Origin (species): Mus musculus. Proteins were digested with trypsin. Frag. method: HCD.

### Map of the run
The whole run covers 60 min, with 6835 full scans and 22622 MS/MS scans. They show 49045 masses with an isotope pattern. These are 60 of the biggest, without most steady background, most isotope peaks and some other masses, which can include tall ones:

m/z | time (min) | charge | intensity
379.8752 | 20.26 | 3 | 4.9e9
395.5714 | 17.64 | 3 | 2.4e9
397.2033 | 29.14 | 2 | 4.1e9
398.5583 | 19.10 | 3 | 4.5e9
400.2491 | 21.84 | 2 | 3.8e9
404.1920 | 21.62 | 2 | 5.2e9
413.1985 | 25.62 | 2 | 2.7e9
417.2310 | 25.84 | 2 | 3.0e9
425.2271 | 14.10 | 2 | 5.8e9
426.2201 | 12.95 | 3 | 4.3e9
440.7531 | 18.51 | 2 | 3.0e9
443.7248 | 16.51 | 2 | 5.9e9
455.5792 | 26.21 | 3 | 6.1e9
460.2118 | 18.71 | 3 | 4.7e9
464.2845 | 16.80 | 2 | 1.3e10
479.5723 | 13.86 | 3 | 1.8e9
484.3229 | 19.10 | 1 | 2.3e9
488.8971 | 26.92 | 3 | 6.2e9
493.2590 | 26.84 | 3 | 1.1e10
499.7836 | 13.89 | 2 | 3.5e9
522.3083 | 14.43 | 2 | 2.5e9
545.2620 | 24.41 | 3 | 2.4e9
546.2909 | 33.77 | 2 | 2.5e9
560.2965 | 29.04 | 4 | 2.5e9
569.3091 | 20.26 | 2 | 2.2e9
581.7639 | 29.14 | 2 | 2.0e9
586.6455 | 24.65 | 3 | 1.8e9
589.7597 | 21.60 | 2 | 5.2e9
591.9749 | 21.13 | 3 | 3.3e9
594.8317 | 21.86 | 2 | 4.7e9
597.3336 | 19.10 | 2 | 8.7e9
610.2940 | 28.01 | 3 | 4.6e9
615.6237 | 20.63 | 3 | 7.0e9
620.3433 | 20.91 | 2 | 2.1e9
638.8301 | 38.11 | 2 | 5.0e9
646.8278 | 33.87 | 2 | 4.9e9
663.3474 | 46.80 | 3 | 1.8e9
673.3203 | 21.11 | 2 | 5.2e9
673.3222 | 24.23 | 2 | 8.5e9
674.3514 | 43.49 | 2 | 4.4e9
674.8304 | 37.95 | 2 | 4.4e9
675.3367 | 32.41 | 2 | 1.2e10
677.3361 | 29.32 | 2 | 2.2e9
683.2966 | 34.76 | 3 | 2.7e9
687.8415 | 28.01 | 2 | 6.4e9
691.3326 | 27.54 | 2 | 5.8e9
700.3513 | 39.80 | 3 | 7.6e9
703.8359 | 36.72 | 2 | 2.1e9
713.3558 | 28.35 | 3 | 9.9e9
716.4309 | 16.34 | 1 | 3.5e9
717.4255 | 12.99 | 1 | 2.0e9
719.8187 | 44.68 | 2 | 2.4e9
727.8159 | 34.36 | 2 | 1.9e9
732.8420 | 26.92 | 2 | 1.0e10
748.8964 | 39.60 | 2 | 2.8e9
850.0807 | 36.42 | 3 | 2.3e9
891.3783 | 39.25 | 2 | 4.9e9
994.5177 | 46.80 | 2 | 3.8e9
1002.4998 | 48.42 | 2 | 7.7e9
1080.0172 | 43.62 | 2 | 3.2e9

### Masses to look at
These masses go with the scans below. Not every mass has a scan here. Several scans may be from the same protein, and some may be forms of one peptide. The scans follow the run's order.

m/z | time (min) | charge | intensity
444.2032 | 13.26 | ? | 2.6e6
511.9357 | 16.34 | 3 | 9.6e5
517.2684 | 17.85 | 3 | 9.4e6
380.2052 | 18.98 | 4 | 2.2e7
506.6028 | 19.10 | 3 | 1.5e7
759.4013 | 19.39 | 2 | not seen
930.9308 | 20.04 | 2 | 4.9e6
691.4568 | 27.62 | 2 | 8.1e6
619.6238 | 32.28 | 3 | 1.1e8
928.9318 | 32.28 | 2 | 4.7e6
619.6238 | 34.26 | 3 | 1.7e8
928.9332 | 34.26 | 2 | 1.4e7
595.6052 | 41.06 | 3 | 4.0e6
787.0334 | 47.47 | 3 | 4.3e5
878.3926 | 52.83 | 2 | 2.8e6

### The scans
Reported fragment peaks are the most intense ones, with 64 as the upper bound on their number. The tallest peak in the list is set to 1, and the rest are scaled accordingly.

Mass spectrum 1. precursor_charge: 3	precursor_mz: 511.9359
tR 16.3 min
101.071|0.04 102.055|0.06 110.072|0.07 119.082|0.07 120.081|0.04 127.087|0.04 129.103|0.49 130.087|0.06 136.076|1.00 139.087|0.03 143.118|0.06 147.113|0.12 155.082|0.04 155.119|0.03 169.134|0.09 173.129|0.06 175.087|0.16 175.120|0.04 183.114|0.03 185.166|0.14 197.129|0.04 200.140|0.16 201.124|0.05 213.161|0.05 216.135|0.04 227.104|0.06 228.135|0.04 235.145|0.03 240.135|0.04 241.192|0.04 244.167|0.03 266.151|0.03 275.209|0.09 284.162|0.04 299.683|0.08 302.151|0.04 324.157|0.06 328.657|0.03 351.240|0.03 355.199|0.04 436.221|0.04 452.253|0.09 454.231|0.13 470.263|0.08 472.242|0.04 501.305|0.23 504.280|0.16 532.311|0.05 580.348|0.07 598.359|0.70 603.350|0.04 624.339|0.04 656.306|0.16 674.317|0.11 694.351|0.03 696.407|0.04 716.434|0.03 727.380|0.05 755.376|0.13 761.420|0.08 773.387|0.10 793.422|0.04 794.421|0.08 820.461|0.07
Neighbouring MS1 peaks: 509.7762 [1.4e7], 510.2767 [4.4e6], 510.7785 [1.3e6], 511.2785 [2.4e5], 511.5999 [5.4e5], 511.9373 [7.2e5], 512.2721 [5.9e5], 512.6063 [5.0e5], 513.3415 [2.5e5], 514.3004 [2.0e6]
Explained peaks:
a1	102.055
y1-H2O	129.103
y1-NH3	130.087
immonium Y	136.076
y1	147.113
internal PE	227.104
y2	275.209
y5++	299.683
internal VW[Oxidation]	302.151
internal PPE	324.157
b5-H2O++	328.657
internal PEK	355.199
internal PPEK	452.253
b4-H2O	454.231
b4	472.242
y4	501.305
y5-H2O	580.348
y5	598.359
b5-H2O	656.306
b5	674.317
b11++	694.351
b6-H2O	755.376
y6	761.420
b6	773.387
Matches: {"EDKVW[Oxidation]VYPPEKK": "fairly confident"}
Source protein: Hemopexin (Hpx, Q91X72)

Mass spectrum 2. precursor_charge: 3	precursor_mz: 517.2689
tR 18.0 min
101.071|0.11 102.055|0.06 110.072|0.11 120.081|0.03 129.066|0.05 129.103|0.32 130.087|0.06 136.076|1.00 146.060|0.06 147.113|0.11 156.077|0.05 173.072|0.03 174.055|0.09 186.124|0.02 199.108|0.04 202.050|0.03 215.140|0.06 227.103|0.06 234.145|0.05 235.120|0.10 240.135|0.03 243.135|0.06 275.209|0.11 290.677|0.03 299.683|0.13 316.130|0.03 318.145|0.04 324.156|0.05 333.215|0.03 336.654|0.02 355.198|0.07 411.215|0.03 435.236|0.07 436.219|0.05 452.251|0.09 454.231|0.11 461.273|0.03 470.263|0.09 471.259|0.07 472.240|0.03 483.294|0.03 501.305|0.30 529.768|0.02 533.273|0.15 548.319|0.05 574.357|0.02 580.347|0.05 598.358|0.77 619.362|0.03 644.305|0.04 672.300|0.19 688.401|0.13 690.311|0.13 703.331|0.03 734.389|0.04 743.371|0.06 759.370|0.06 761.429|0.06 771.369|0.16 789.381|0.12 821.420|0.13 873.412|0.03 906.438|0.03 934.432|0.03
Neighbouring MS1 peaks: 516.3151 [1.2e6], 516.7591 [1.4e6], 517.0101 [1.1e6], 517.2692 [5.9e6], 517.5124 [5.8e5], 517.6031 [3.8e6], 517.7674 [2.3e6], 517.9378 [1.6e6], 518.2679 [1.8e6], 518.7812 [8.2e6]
Against scan 1, the neutral mass is about 16.00 Da heavier. The peaks in common include scan 1's b4, y1, y2, y4, y5, y5++ and y6. Moved by the same mass: scan 1's b5 to 690.311, b6 to 789.381.
Explained peaks:
a1	102.055
y1-H2O	129.103
y1-NH3	130.087
immonium Y	136.076
y1	147.113
internal PE-CO	199.108
internal PE	227.103
y2	275.209
y5-H2O++	290.677
y5++	299.683
internal VW[Dioxidation]	318.145
internal PPE	324.156
b5-H2O++	336.654
internal PEK	355.198
internal PPEK	452.251
b4-H2O	454.231
b4	472.240
y4-H2O	483.294
y4	501.305
y5-H2O	580.347
y5	598.358
b5-H2O	672.300
b5	690.311
y6	761.429
b6-H2O	771.369
b6	789.381
b7-H2O	934.432
Matches: {"EDKVW[Dioxidation]VYPPEKK": "fairly confident"}
Source protein: Hemopexin (Hpx, Q91X72)

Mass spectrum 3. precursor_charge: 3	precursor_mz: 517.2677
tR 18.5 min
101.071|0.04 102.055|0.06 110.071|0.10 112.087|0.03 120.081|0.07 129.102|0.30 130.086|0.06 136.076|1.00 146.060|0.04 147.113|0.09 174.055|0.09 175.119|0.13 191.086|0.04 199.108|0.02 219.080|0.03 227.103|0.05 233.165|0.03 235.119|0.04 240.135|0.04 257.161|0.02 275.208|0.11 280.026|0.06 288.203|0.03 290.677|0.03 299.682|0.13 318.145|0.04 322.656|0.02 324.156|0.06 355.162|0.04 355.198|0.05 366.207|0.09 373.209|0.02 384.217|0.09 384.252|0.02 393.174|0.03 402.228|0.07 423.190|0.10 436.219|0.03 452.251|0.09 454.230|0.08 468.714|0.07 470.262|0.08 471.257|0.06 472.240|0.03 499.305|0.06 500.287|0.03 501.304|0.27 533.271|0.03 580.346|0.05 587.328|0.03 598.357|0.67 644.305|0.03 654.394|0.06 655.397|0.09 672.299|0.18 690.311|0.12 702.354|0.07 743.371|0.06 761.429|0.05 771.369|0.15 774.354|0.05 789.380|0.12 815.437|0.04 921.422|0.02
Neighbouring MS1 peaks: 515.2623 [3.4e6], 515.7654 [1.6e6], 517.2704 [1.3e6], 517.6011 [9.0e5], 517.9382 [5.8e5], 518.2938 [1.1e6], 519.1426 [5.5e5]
Same precursor as scan 2. Recurring here: that scan's b4, b5, b6, y1, y2, y4, y5 and y5++.
Explained peaks:
a1	102.055
y1-H2O	129.102
y1-NH3	130.086
immonium Y	136.076
y1	147.113
internal PE-CO	199.108
internal PE	227.103
y2	275.208
y5-H2O++	290.677
y5++	299.682
internal VW[Dioxidation]	318.145
internal PPE	324.156
b3-H2O	355.162
internal PEK	355.198
internal PPEK	452.251
b4-H2O	454.230
b4	472.240
y4	501.304
y5-H2O	580.346
y5	598.357
b5-H2O	672.299
b5	690.311
b6-H2O	771.369
b6	789.380
Matches: {"EDKVW[Dioxidation]VYPPEKK": "fairly confident"}
Source protein: Hemopexin (Hpx, Q91X72)

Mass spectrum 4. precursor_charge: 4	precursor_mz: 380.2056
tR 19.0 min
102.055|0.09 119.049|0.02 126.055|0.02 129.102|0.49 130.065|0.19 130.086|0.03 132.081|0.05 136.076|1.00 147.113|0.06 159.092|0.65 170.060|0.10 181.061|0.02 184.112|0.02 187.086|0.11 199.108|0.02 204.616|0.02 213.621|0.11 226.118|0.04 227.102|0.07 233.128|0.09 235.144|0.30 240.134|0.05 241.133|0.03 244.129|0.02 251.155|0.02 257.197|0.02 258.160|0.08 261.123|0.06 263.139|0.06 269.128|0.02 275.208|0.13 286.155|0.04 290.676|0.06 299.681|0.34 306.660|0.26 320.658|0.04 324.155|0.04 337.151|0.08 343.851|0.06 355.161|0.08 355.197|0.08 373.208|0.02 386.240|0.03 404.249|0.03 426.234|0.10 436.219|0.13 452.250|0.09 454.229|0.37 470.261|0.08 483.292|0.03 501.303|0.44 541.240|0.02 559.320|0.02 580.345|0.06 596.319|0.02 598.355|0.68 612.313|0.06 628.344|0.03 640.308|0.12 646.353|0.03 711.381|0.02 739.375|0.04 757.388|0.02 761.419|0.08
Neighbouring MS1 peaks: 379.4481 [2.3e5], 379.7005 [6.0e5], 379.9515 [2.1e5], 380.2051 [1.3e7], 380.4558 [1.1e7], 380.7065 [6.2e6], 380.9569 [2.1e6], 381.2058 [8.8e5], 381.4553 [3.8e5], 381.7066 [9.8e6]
Compared with scan 1, this peptide measures about 15.99 Da lighter. Recurring here: that scan's y1, y2, y4, y5, y5++ and y6. Moved by the same mass: that scan's b6 to 757.388.
Explained peaks:
a1	102.055
y1-H2O	129.102
y1-NH3	130.086
immonium Y	136.076
y1	147.113
immonium W	159.092
internal PE-CO	199.108
internal PE	227.102
internal YP-CO	233.128
internal VY-CO	235.144
internal DK	244.129
y4++	251.155
y2-H2O	257.197
internal VW-CO	258.160
internal YP	261.123
internal VY	263.139
y2	275.208
internal VW	286.155
y5-H2O++	290.676
y5++	299.681
b5-H2O++	320.658
internal PPE	324.155
b3-H2O	355.161
internal PEK	355.197
y3-H2O	386.240
y3	404.249
internal PPEK	452.250
b4-H2O	454.229
y4-H2O	483.292
y4	501.303
y5-H2O	580.345
y5	598.355
b5-H2O	640.308
b6-H2O	739.375
b6	757.388
y6	761.419
Matches: {"EDKVWVYPPEKK": "confident"}
Source protein: Hemopexin (Hpx, Q91X72)

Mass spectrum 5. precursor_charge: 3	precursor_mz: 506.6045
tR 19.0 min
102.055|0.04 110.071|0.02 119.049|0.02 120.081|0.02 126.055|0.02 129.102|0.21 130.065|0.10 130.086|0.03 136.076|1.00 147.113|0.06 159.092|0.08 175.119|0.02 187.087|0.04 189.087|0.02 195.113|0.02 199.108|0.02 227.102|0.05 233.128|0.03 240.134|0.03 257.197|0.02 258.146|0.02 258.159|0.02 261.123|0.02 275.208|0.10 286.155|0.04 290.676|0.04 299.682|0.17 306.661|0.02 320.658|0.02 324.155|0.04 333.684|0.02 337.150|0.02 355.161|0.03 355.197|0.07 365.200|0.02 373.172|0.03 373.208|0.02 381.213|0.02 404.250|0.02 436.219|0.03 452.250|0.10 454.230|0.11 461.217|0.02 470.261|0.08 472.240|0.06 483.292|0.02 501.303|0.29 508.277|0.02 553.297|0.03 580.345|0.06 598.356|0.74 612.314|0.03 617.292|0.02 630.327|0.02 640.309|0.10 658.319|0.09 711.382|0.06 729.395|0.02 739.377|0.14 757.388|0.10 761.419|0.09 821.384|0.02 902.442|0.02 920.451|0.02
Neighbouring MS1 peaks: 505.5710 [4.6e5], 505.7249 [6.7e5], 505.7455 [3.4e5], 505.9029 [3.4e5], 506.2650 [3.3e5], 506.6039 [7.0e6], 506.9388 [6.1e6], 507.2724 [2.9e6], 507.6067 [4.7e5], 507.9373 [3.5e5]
Same neutral mass as scan 4, at another charge and at about the same time. Shared peaks include scan 4's b6, y1, y2, y3, y4, y5, y5++ and y6.
Explained peaks:
a1	102.055
y1-H2O	129.102
y1-NH3	130.086
immonium Y	136.076
y1	147.113
immonium W	159.092
b3++	187.087
internal PP	195.113
internal PE-CO	199.108
internal PE	227.102
internal YP-CO	233.128
internal EK-H2O	240.134
y2-H2O	257.197
internal EK	258.146
internal VW-CO	258.159
internal YP	261.123
y2	275.208
internal VW	286.155
y5-H2O++	290.676
y5++	299.682
b5-H2O++	320.658
internal PPE	324.155
b3-H2O	355.161
internal PEK	355.197
b3	373.172
y6++	381.213
y3	404.250
internal PPEK	452.250
b4-H2O	454.230
b4	472.240
y4-H2O	483.292
y4	501.303
y5-H2O	580.345
y5	598.356
a5	630.327
b5-H2O	640.309
b5	658.319
a6	729.395
b6-H2O	739.377
b6	757.388
y6	761.419
b7-H2O	902.442
b7	920.451
Matches: {"EDKVWVYPPEKK": "fairly confident"}
Source protein: Hemopexin (Hpx, Q91X72)

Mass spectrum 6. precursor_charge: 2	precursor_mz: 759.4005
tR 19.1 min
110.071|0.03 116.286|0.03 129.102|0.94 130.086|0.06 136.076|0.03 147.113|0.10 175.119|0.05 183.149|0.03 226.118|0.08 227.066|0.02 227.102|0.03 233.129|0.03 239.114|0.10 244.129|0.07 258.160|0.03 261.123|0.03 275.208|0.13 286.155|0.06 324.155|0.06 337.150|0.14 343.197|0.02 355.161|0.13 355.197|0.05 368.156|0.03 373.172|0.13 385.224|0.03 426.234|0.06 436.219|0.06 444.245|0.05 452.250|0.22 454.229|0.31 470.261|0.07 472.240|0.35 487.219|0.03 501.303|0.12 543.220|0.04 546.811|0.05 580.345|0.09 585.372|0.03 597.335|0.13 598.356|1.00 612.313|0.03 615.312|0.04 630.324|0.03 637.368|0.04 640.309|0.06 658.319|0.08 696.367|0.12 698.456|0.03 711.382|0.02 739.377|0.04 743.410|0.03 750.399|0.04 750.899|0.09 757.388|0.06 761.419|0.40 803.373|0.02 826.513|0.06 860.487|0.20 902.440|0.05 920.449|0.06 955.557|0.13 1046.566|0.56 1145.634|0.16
Same neutral mass as scan 5, in a different charge state and at about the same time. The peaks in common include scan 5's b5, b6, b7, y1, y2, y4, y5 and y6.
Explained peaks:
y1-H2O	129.102
y1-NH3	130.086
immonium Y	136.076
y1	147.113
b2-H2O	227.066
internal PE	227.102
internal YP-CO	233.129
internal DK	244.129
internal VW-CO	258.160
internal YP	261.123
y2	275.208
internal VW	286.155
internal PPE	324.155
internal DKV	343.197
b3-H2O	355.161
internal PEK	355.197
b3	373.172
internal VWV	385.224
a4	444.245
internal PPEK	452.250
b4-H2O	454.229
b4	472.240
internal YPPE	487.219
y4	501.303
y5-H2O	580.345
y5	598.356
a5	630.324
y10++	637.368
b5-H2O	640.309
b5	658.319
b6-H2O	739.377
y6-H2O	743.410
p-H2O++	750.399
b6	757.388
y6	761.419
y7	860.487
b7-H2O	902.440
b7	920.449
y8	1046.566
y9	1145.634
Matches: {"EDKVWVYPPEKK": "confident"}
Source protein: Hemopexin (Hpx, Q91X72)

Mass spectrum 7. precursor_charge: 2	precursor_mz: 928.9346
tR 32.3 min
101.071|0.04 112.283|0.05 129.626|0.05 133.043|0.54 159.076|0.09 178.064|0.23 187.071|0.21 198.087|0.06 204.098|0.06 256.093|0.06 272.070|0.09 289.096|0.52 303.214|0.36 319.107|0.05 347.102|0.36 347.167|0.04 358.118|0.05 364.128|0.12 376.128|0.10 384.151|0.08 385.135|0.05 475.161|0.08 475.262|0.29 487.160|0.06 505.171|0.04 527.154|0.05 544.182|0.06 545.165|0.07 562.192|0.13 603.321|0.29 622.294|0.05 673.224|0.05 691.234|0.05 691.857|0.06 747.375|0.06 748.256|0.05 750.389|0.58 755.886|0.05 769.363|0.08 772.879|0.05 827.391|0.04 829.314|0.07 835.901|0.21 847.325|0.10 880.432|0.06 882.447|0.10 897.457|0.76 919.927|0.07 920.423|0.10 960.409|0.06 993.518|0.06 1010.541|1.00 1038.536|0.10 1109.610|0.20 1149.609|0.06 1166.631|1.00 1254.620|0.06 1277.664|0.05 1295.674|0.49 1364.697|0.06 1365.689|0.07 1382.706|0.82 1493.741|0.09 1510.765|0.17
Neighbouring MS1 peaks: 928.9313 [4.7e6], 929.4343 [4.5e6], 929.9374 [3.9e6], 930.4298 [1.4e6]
Explained peaks:
immonium Q	101.071
immonium C(cam)	133.043
a2	159.076
b2	187.071
internal C[Carbamidomethyl]Q	289.096
y2	303.214
a3	319.107
b3	347.102
internal C[Carbamidomethyl]QS-H2O	358.118
internal C[Carbamidomethyl]QS	376.128
b4	475.161
y4	475.262
internal EC[Carbamidomethyl]QS	505.171
b5-H2O	544.182
b5-NH3	545.165
b5	562.192
y5	603.321
b6-H2O	673.224
b6	691.234
y12++	691.857
y13-NH3++	747.375
b7	748.256
y6	750.389
y13++	755.886
y14-NH3++	827.391
b8-H2O	829.314
y14++	835.901
b8	847.325
y7-NH3	880.432
y7	897.457
p-H2O++	919.927
p-NH3++	920.423
b9	960.409
y8-NH3	993.518
y8	1010.541
y9	1109.610
y10-NH3	1149.609
y10	1166.631
y11-H2O	1277.664
y11	1295.674
y12-H2O	1364.697
y12-NH3	1365.689
y12	1382.706
y13-NH3	1493.741
y13	1510.765
Matches: {"GEC[Carbamidomethyl]QSEGVLFFQGN[Deamidated]RK": "confident"}
Source protein: Hemopexin (Hpx, Q91X72)

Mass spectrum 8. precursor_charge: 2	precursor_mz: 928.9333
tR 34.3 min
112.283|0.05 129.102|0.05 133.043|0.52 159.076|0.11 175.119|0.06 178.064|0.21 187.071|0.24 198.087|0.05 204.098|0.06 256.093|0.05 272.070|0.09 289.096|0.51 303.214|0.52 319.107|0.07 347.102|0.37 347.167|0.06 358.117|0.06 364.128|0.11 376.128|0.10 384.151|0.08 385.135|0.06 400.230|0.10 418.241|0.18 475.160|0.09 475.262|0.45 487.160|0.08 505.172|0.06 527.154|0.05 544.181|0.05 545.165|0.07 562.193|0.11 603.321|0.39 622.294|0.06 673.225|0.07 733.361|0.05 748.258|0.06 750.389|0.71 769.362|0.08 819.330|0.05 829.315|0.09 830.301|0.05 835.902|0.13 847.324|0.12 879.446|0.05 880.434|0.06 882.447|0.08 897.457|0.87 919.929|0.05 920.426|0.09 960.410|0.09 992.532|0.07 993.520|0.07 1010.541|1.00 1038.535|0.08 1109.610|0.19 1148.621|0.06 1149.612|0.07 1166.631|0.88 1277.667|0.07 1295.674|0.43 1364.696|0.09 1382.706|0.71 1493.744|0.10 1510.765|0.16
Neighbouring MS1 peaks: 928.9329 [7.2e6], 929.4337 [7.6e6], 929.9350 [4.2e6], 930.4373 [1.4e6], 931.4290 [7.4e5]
The same precursor as scan 7, but 2 min later. Shared peaks include scan 7's y7, y8, y9, y10, y11, y12, y13 and y14++.
Explained peaks:
y1-H2O	129.102
immonium C(cam)	133.043
a2	159.076
b2	187.071
internal C[Carbamidomethyl]Q	289.096
y2	303.214
a3	319.107
b3	347.102
internal C[Carbamidomethyl]QS-H2O	358.117
internal C[Carbamidomethyl]QS	376.128
y3-H2O	400.230
y3	418.241
b4	475.160
y4	475.262
internal EC[Carbamidomethyl]QS	505.172
b5-H2O	544.181
b5-NH3	545.165
b5	562.193
y5	603.321
b6-H2O	673.225
y6-NH3	733.361
b7	748.258
y6	750.389
a8	819.330
b8-H2O	829.315
b8-NH3	830.301
y14++	835.902
b8	847.324
y7-NH3	880.434
y7	897.457
p-H2O++	919.929
p-NH3++	920.426
b9	960.410
y8-NH3	993.520
y8	1010.541
y9	1109.610
y10-NH3	1149.612
y10	1166.631
y11-H2O	1277.667
y11	1295.674
y12-H2O	1364.696
y12	1382.706
y13-NH3	1493.744
y13	1510.765
Matches: {"GEC[Carbamidomethyl]QSEGVLFFQGN[Deamidated]RK": "confident"}
Source protein: Hemopexin (Hpx, Q91X72)

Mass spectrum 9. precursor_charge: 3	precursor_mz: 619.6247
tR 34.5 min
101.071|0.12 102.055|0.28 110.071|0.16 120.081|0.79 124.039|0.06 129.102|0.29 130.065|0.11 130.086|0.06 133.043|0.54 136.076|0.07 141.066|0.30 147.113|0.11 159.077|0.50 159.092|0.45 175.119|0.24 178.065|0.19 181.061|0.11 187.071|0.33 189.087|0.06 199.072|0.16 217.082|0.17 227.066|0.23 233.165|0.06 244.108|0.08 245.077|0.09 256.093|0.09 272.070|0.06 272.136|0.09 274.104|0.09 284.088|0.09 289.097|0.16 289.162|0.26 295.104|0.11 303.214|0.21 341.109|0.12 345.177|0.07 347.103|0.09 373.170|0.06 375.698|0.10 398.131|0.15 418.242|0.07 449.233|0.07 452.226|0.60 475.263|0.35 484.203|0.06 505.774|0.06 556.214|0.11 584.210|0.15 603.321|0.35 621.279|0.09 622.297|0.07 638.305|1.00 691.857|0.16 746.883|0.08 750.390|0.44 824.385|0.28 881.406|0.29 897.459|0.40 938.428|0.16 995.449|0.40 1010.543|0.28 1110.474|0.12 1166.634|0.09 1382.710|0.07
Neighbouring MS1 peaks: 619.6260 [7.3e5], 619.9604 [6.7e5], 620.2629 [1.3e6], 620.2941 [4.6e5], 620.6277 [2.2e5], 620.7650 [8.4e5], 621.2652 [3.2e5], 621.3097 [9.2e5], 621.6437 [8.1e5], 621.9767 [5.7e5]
Same neutral mass as scan 8, in a different charge state and at about the same time. Shared peaks include that scan's y3, y4, y5, y6, y7, y8, y10 and y12.
Explained peaks:
immonium Q	101.071
immonium E	102.055
immonium F	120.081
y1-H2O	129.102
y1-NH3	130.086
immonium C(cam)	133.043
y1	147.113
a2	159.077
b2	187.071
internal SEG-H2O	256.093
internal SEG	274.104
y2	303.214
b3	347.103
internal SEGV	373.170
y6++	375.698
y3	418.242
y7++	449.233
y4	475.263
y8++	505.774
y5	603.321
y12++	691.857
y13-H2O++	746.883
y6	750.390
y7	897.459
y8	1010.543
y10	1166.634
y12	1382.710
Matches: {"GEC[Carbamidomethyl]QSEGVLFFQGN[Deamidated]RK": "confident"}
Source protein: Hemopexin (Hpx, Q91X72)

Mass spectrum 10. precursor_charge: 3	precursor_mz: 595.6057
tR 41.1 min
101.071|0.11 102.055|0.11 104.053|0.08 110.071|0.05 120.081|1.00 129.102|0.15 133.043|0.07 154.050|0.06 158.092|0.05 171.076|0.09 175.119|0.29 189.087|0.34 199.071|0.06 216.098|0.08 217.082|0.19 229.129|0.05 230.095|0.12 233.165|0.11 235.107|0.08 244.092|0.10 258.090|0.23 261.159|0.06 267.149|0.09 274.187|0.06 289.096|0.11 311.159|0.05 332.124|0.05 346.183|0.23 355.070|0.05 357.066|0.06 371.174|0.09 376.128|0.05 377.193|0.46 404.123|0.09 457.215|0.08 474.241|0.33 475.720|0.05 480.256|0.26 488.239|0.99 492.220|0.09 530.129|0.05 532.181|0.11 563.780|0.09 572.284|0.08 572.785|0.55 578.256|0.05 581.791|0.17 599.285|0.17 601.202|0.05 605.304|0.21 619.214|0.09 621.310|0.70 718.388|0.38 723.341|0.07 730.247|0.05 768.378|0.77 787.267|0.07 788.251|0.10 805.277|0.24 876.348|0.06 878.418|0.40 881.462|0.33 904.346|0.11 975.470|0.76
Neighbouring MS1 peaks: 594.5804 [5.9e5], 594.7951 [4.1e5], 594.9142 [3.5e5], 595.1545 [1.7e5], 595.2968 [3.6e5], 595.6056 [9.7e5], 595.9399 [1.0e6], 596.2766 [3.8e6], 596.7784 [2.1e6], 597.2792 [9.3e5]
Explained peaks:
immonium Q	101.071
immonium E	102.055
immonium F	120.081
immonium C(cam)	133.043
y1-NH3	158.092
y1	175.119
internal SE-CO	189.087
internal SE-H2O	199.071
a2	216.098
internal SE	217.082
internal LF-CO	233.165
b2	244.092
internal LF	261.159
internal C[Carbamidomethyl]Q	289.096
y5++	311.159
y3	346.183
a3	376.128
b3	404.123
y4-NH3	457.215
y4	474.241
b4	532.181
b5-H2O	601.202
b5	619.214
y5	621.310
b6-H2O	730.247
y6	768.378
b7-H2O	787.267
b7-NH3	788.251
b7	805.277
a8	876.348
y7	881.462
b8	904.346
Matches: {"[Carbamidomethyl]-GEC[Carbamidomethyl]QSEGVLFFQGNR": "tentative", "GE[Carbamidomethyl]C[Carbamidomethyl]QSEGVLFFQGNR": "doubtful"}
Source protein: Hemopexin (Hpx, Q91X72), if the peptide is right

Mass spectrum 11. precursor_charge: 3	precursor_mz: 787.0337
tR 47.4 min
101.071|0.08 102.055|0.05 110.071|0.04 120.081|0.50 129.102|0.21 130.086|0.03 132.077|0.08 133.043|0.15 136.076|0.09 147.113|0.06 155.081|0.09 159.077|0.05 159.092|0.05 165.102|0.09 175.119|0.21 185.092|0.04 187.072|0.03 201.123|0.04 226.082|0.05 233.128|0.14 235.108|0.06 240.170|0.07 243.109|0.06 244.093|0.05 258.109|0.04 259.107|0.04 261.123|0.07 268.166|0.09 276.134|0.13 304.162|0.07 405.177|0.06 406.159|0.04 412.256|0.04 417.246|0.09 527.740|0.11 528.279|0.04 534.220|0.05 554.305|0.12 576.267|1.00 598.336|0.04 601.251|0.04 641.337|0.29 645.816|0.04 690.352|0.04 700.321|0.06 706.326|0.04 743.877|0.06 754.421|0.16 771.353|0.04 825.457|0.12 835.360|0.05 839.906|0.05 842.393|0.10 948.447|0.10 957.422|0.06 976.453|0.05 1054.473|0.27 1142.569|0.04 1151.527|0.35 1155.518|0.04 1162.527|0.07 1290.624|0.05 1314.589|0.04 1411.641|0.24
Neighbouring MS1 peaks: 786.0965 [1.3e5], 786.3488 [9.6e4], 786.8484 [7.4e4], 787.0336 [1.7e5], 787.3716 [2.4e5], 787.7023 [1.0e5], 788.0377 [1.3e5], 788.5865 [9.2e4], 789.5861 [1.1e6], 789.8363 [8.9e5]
Explained peaks:
immonium Q	101.071
immonium E	102.055
immonium H	110.071
immonium F	120.081
immonium C(cam)	133.043
immonium Y	136.076
internal PG	155.081
internal DA-CO	159.077
y1	175.119
internal DA	187.072
internal PY-CO	233.128
internal QE	258.109
b2-NH3	259.107
internal PY	261.123
internal PGI	268.166
b2	276.134
b3	405.177
internal EEF	406.159
y9++	527.740
internal PGIPY	528.279
b4	534.220
y10++	576.267
y4	601.251
y5	700.321
y12++	706.326
y6	771.353
b7	835.360
y15++	839.906
y7	842.393
b8	948.447
y8	957.422
y9	1054.473
y10	1151.527
y11	1314.589
y12	1411.641
Matches: {"FQEEFPGIPYPPDAAVEC[Carbamidomethyl]HR": "confident"}
Source protein: Hemopexin (Hpx, Q91X72)

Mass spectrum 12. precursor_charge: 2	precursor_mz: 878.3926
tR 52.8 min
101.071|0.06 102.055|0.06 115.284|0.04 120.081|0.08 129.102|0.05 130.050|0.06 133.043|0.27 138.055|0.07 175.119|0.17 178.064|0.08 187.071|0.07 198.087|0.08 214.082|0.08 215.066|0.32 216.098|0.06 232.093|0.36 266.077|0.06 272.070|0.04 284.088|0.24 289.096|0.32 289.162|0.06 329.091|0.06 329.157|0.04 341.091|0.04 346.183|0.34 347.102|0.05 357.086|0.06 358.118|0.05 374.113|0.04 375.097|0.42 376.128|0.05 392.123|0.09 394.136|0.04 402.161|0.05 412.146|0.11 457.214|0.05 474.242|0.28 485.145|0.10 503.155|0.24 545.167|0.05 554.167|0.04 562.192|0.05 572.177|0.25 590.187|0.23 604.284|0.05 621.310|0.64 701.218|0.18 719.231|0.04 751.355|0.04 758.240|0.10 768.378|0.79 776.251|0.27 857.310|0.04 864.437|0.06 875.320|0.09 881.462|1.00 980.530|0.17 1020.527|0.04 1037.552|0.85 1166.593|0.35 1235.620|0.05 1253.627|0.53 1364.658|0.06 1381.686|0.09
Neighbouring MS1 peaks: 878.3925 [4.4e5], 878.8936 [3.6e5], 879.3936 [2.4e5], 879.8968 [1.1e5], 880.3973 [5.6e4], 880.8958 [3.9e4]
Explained peaks:
immonium Q	101.071
immonium E	102.055
immonium F	120.081
immonium C(cam)	133.043
y1	175.119
a2	187.071
internal QS-H2O	198.087
b2	215.066
internal QS	216.098
internal C[Carbamidomethyl]Q	289.096
y2	289.162
y3-NH3	329.157
y3	346.183
a3	347.102
b3-H2O	357.086
internal C[Carbamidomethyl]QS-H2O	358.118
b3	375.097
internal C[Carbamidomethyl]QS	376.128
internal QSEG	402.161
y4-NH3	457.214
y4	474.242
b4-H2O	485.145
b4	503.155
a5	562.192
b5-H2O	572.177
b5	590.187
y5-NH3	604.284
y5	621.310
b6-H2O	701.218
b6	719.231
y6-NH3	751.355
b7-H2O	758.240
y6	768.378
b7	776.251
b8-H2O	857.310
y7-NH3	864.437
b8	875.320
y7	881.462
y8	980.530
y9-NH3	1020.527
y9	1037.552
y10	1166.593
y11-H2O	1235.620
y11	1253.627
y12-NH3	1364.658
y12	1381.686
Matches: {"[Formyl]-GEC[Carbamidomethyl]QSEGVLFFQGNR": "fairly confident"}
Source protein: Hemopexin (Hpx, Q91X72)

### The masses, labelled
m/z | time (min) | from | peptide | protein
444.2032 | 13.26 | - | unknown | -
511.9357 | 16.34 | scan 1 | EDKVW[Oxidation]VYPPEKK | Hpx
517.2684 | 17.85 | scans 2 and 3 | EDKVW[Dioxidation]VYPPEKK | Hpx
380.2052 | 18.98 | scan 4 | EDKVWVYPPEKK | Hpx
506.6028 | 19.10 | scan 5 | EDKVWVYPPEKK | Hpx
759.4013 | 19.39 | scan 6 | EDKVWVYPPEKK | Hpx
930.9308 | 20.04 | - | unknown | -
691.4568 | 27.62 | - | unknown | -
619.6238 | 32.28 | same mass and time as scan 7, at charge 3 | GEC[Carbamidomethyl]QSEGVLFFQGN[Deamidated]RK | Hpx
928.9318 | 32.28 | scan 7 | GEC[Carbamidomethyl]QSEGVLFFQGN[Deamidated]RK | Hpx
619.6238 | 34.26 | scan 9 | GEC[Carbamidomethyl]QSEGVLFFQGN[Deamidated]RK | Hpx
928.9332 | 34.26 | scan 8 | GEC[Carbamidomethyl]QSEGVLFFQGN[Deamidated]RK | Hpx
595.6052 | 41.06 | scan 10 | [Carbamidomethyl]-GEC[Carbamidomethyl]QSEGVLFFQGNR (only a guess) | Hpx, if the peptide is right
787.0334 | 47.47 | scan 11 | FQEEFPGIPYPPDAAVEC[Carbamidomethyl]HR | Hpx
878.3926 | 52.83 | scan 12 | [Formyl]-GEC[Carbamidomethyl]QSEGVLFFQGNR | Hpx

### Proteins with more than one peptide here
- Scans 1, 2, 3, 4, 5, 6, 7, 8, 9, 11 and 12: 4 peptides of Hemopexin (Hpx, Q91X72). These scans cover residues 112-123 and 131-166 of its 460 residues. Scan 10 may belong here too.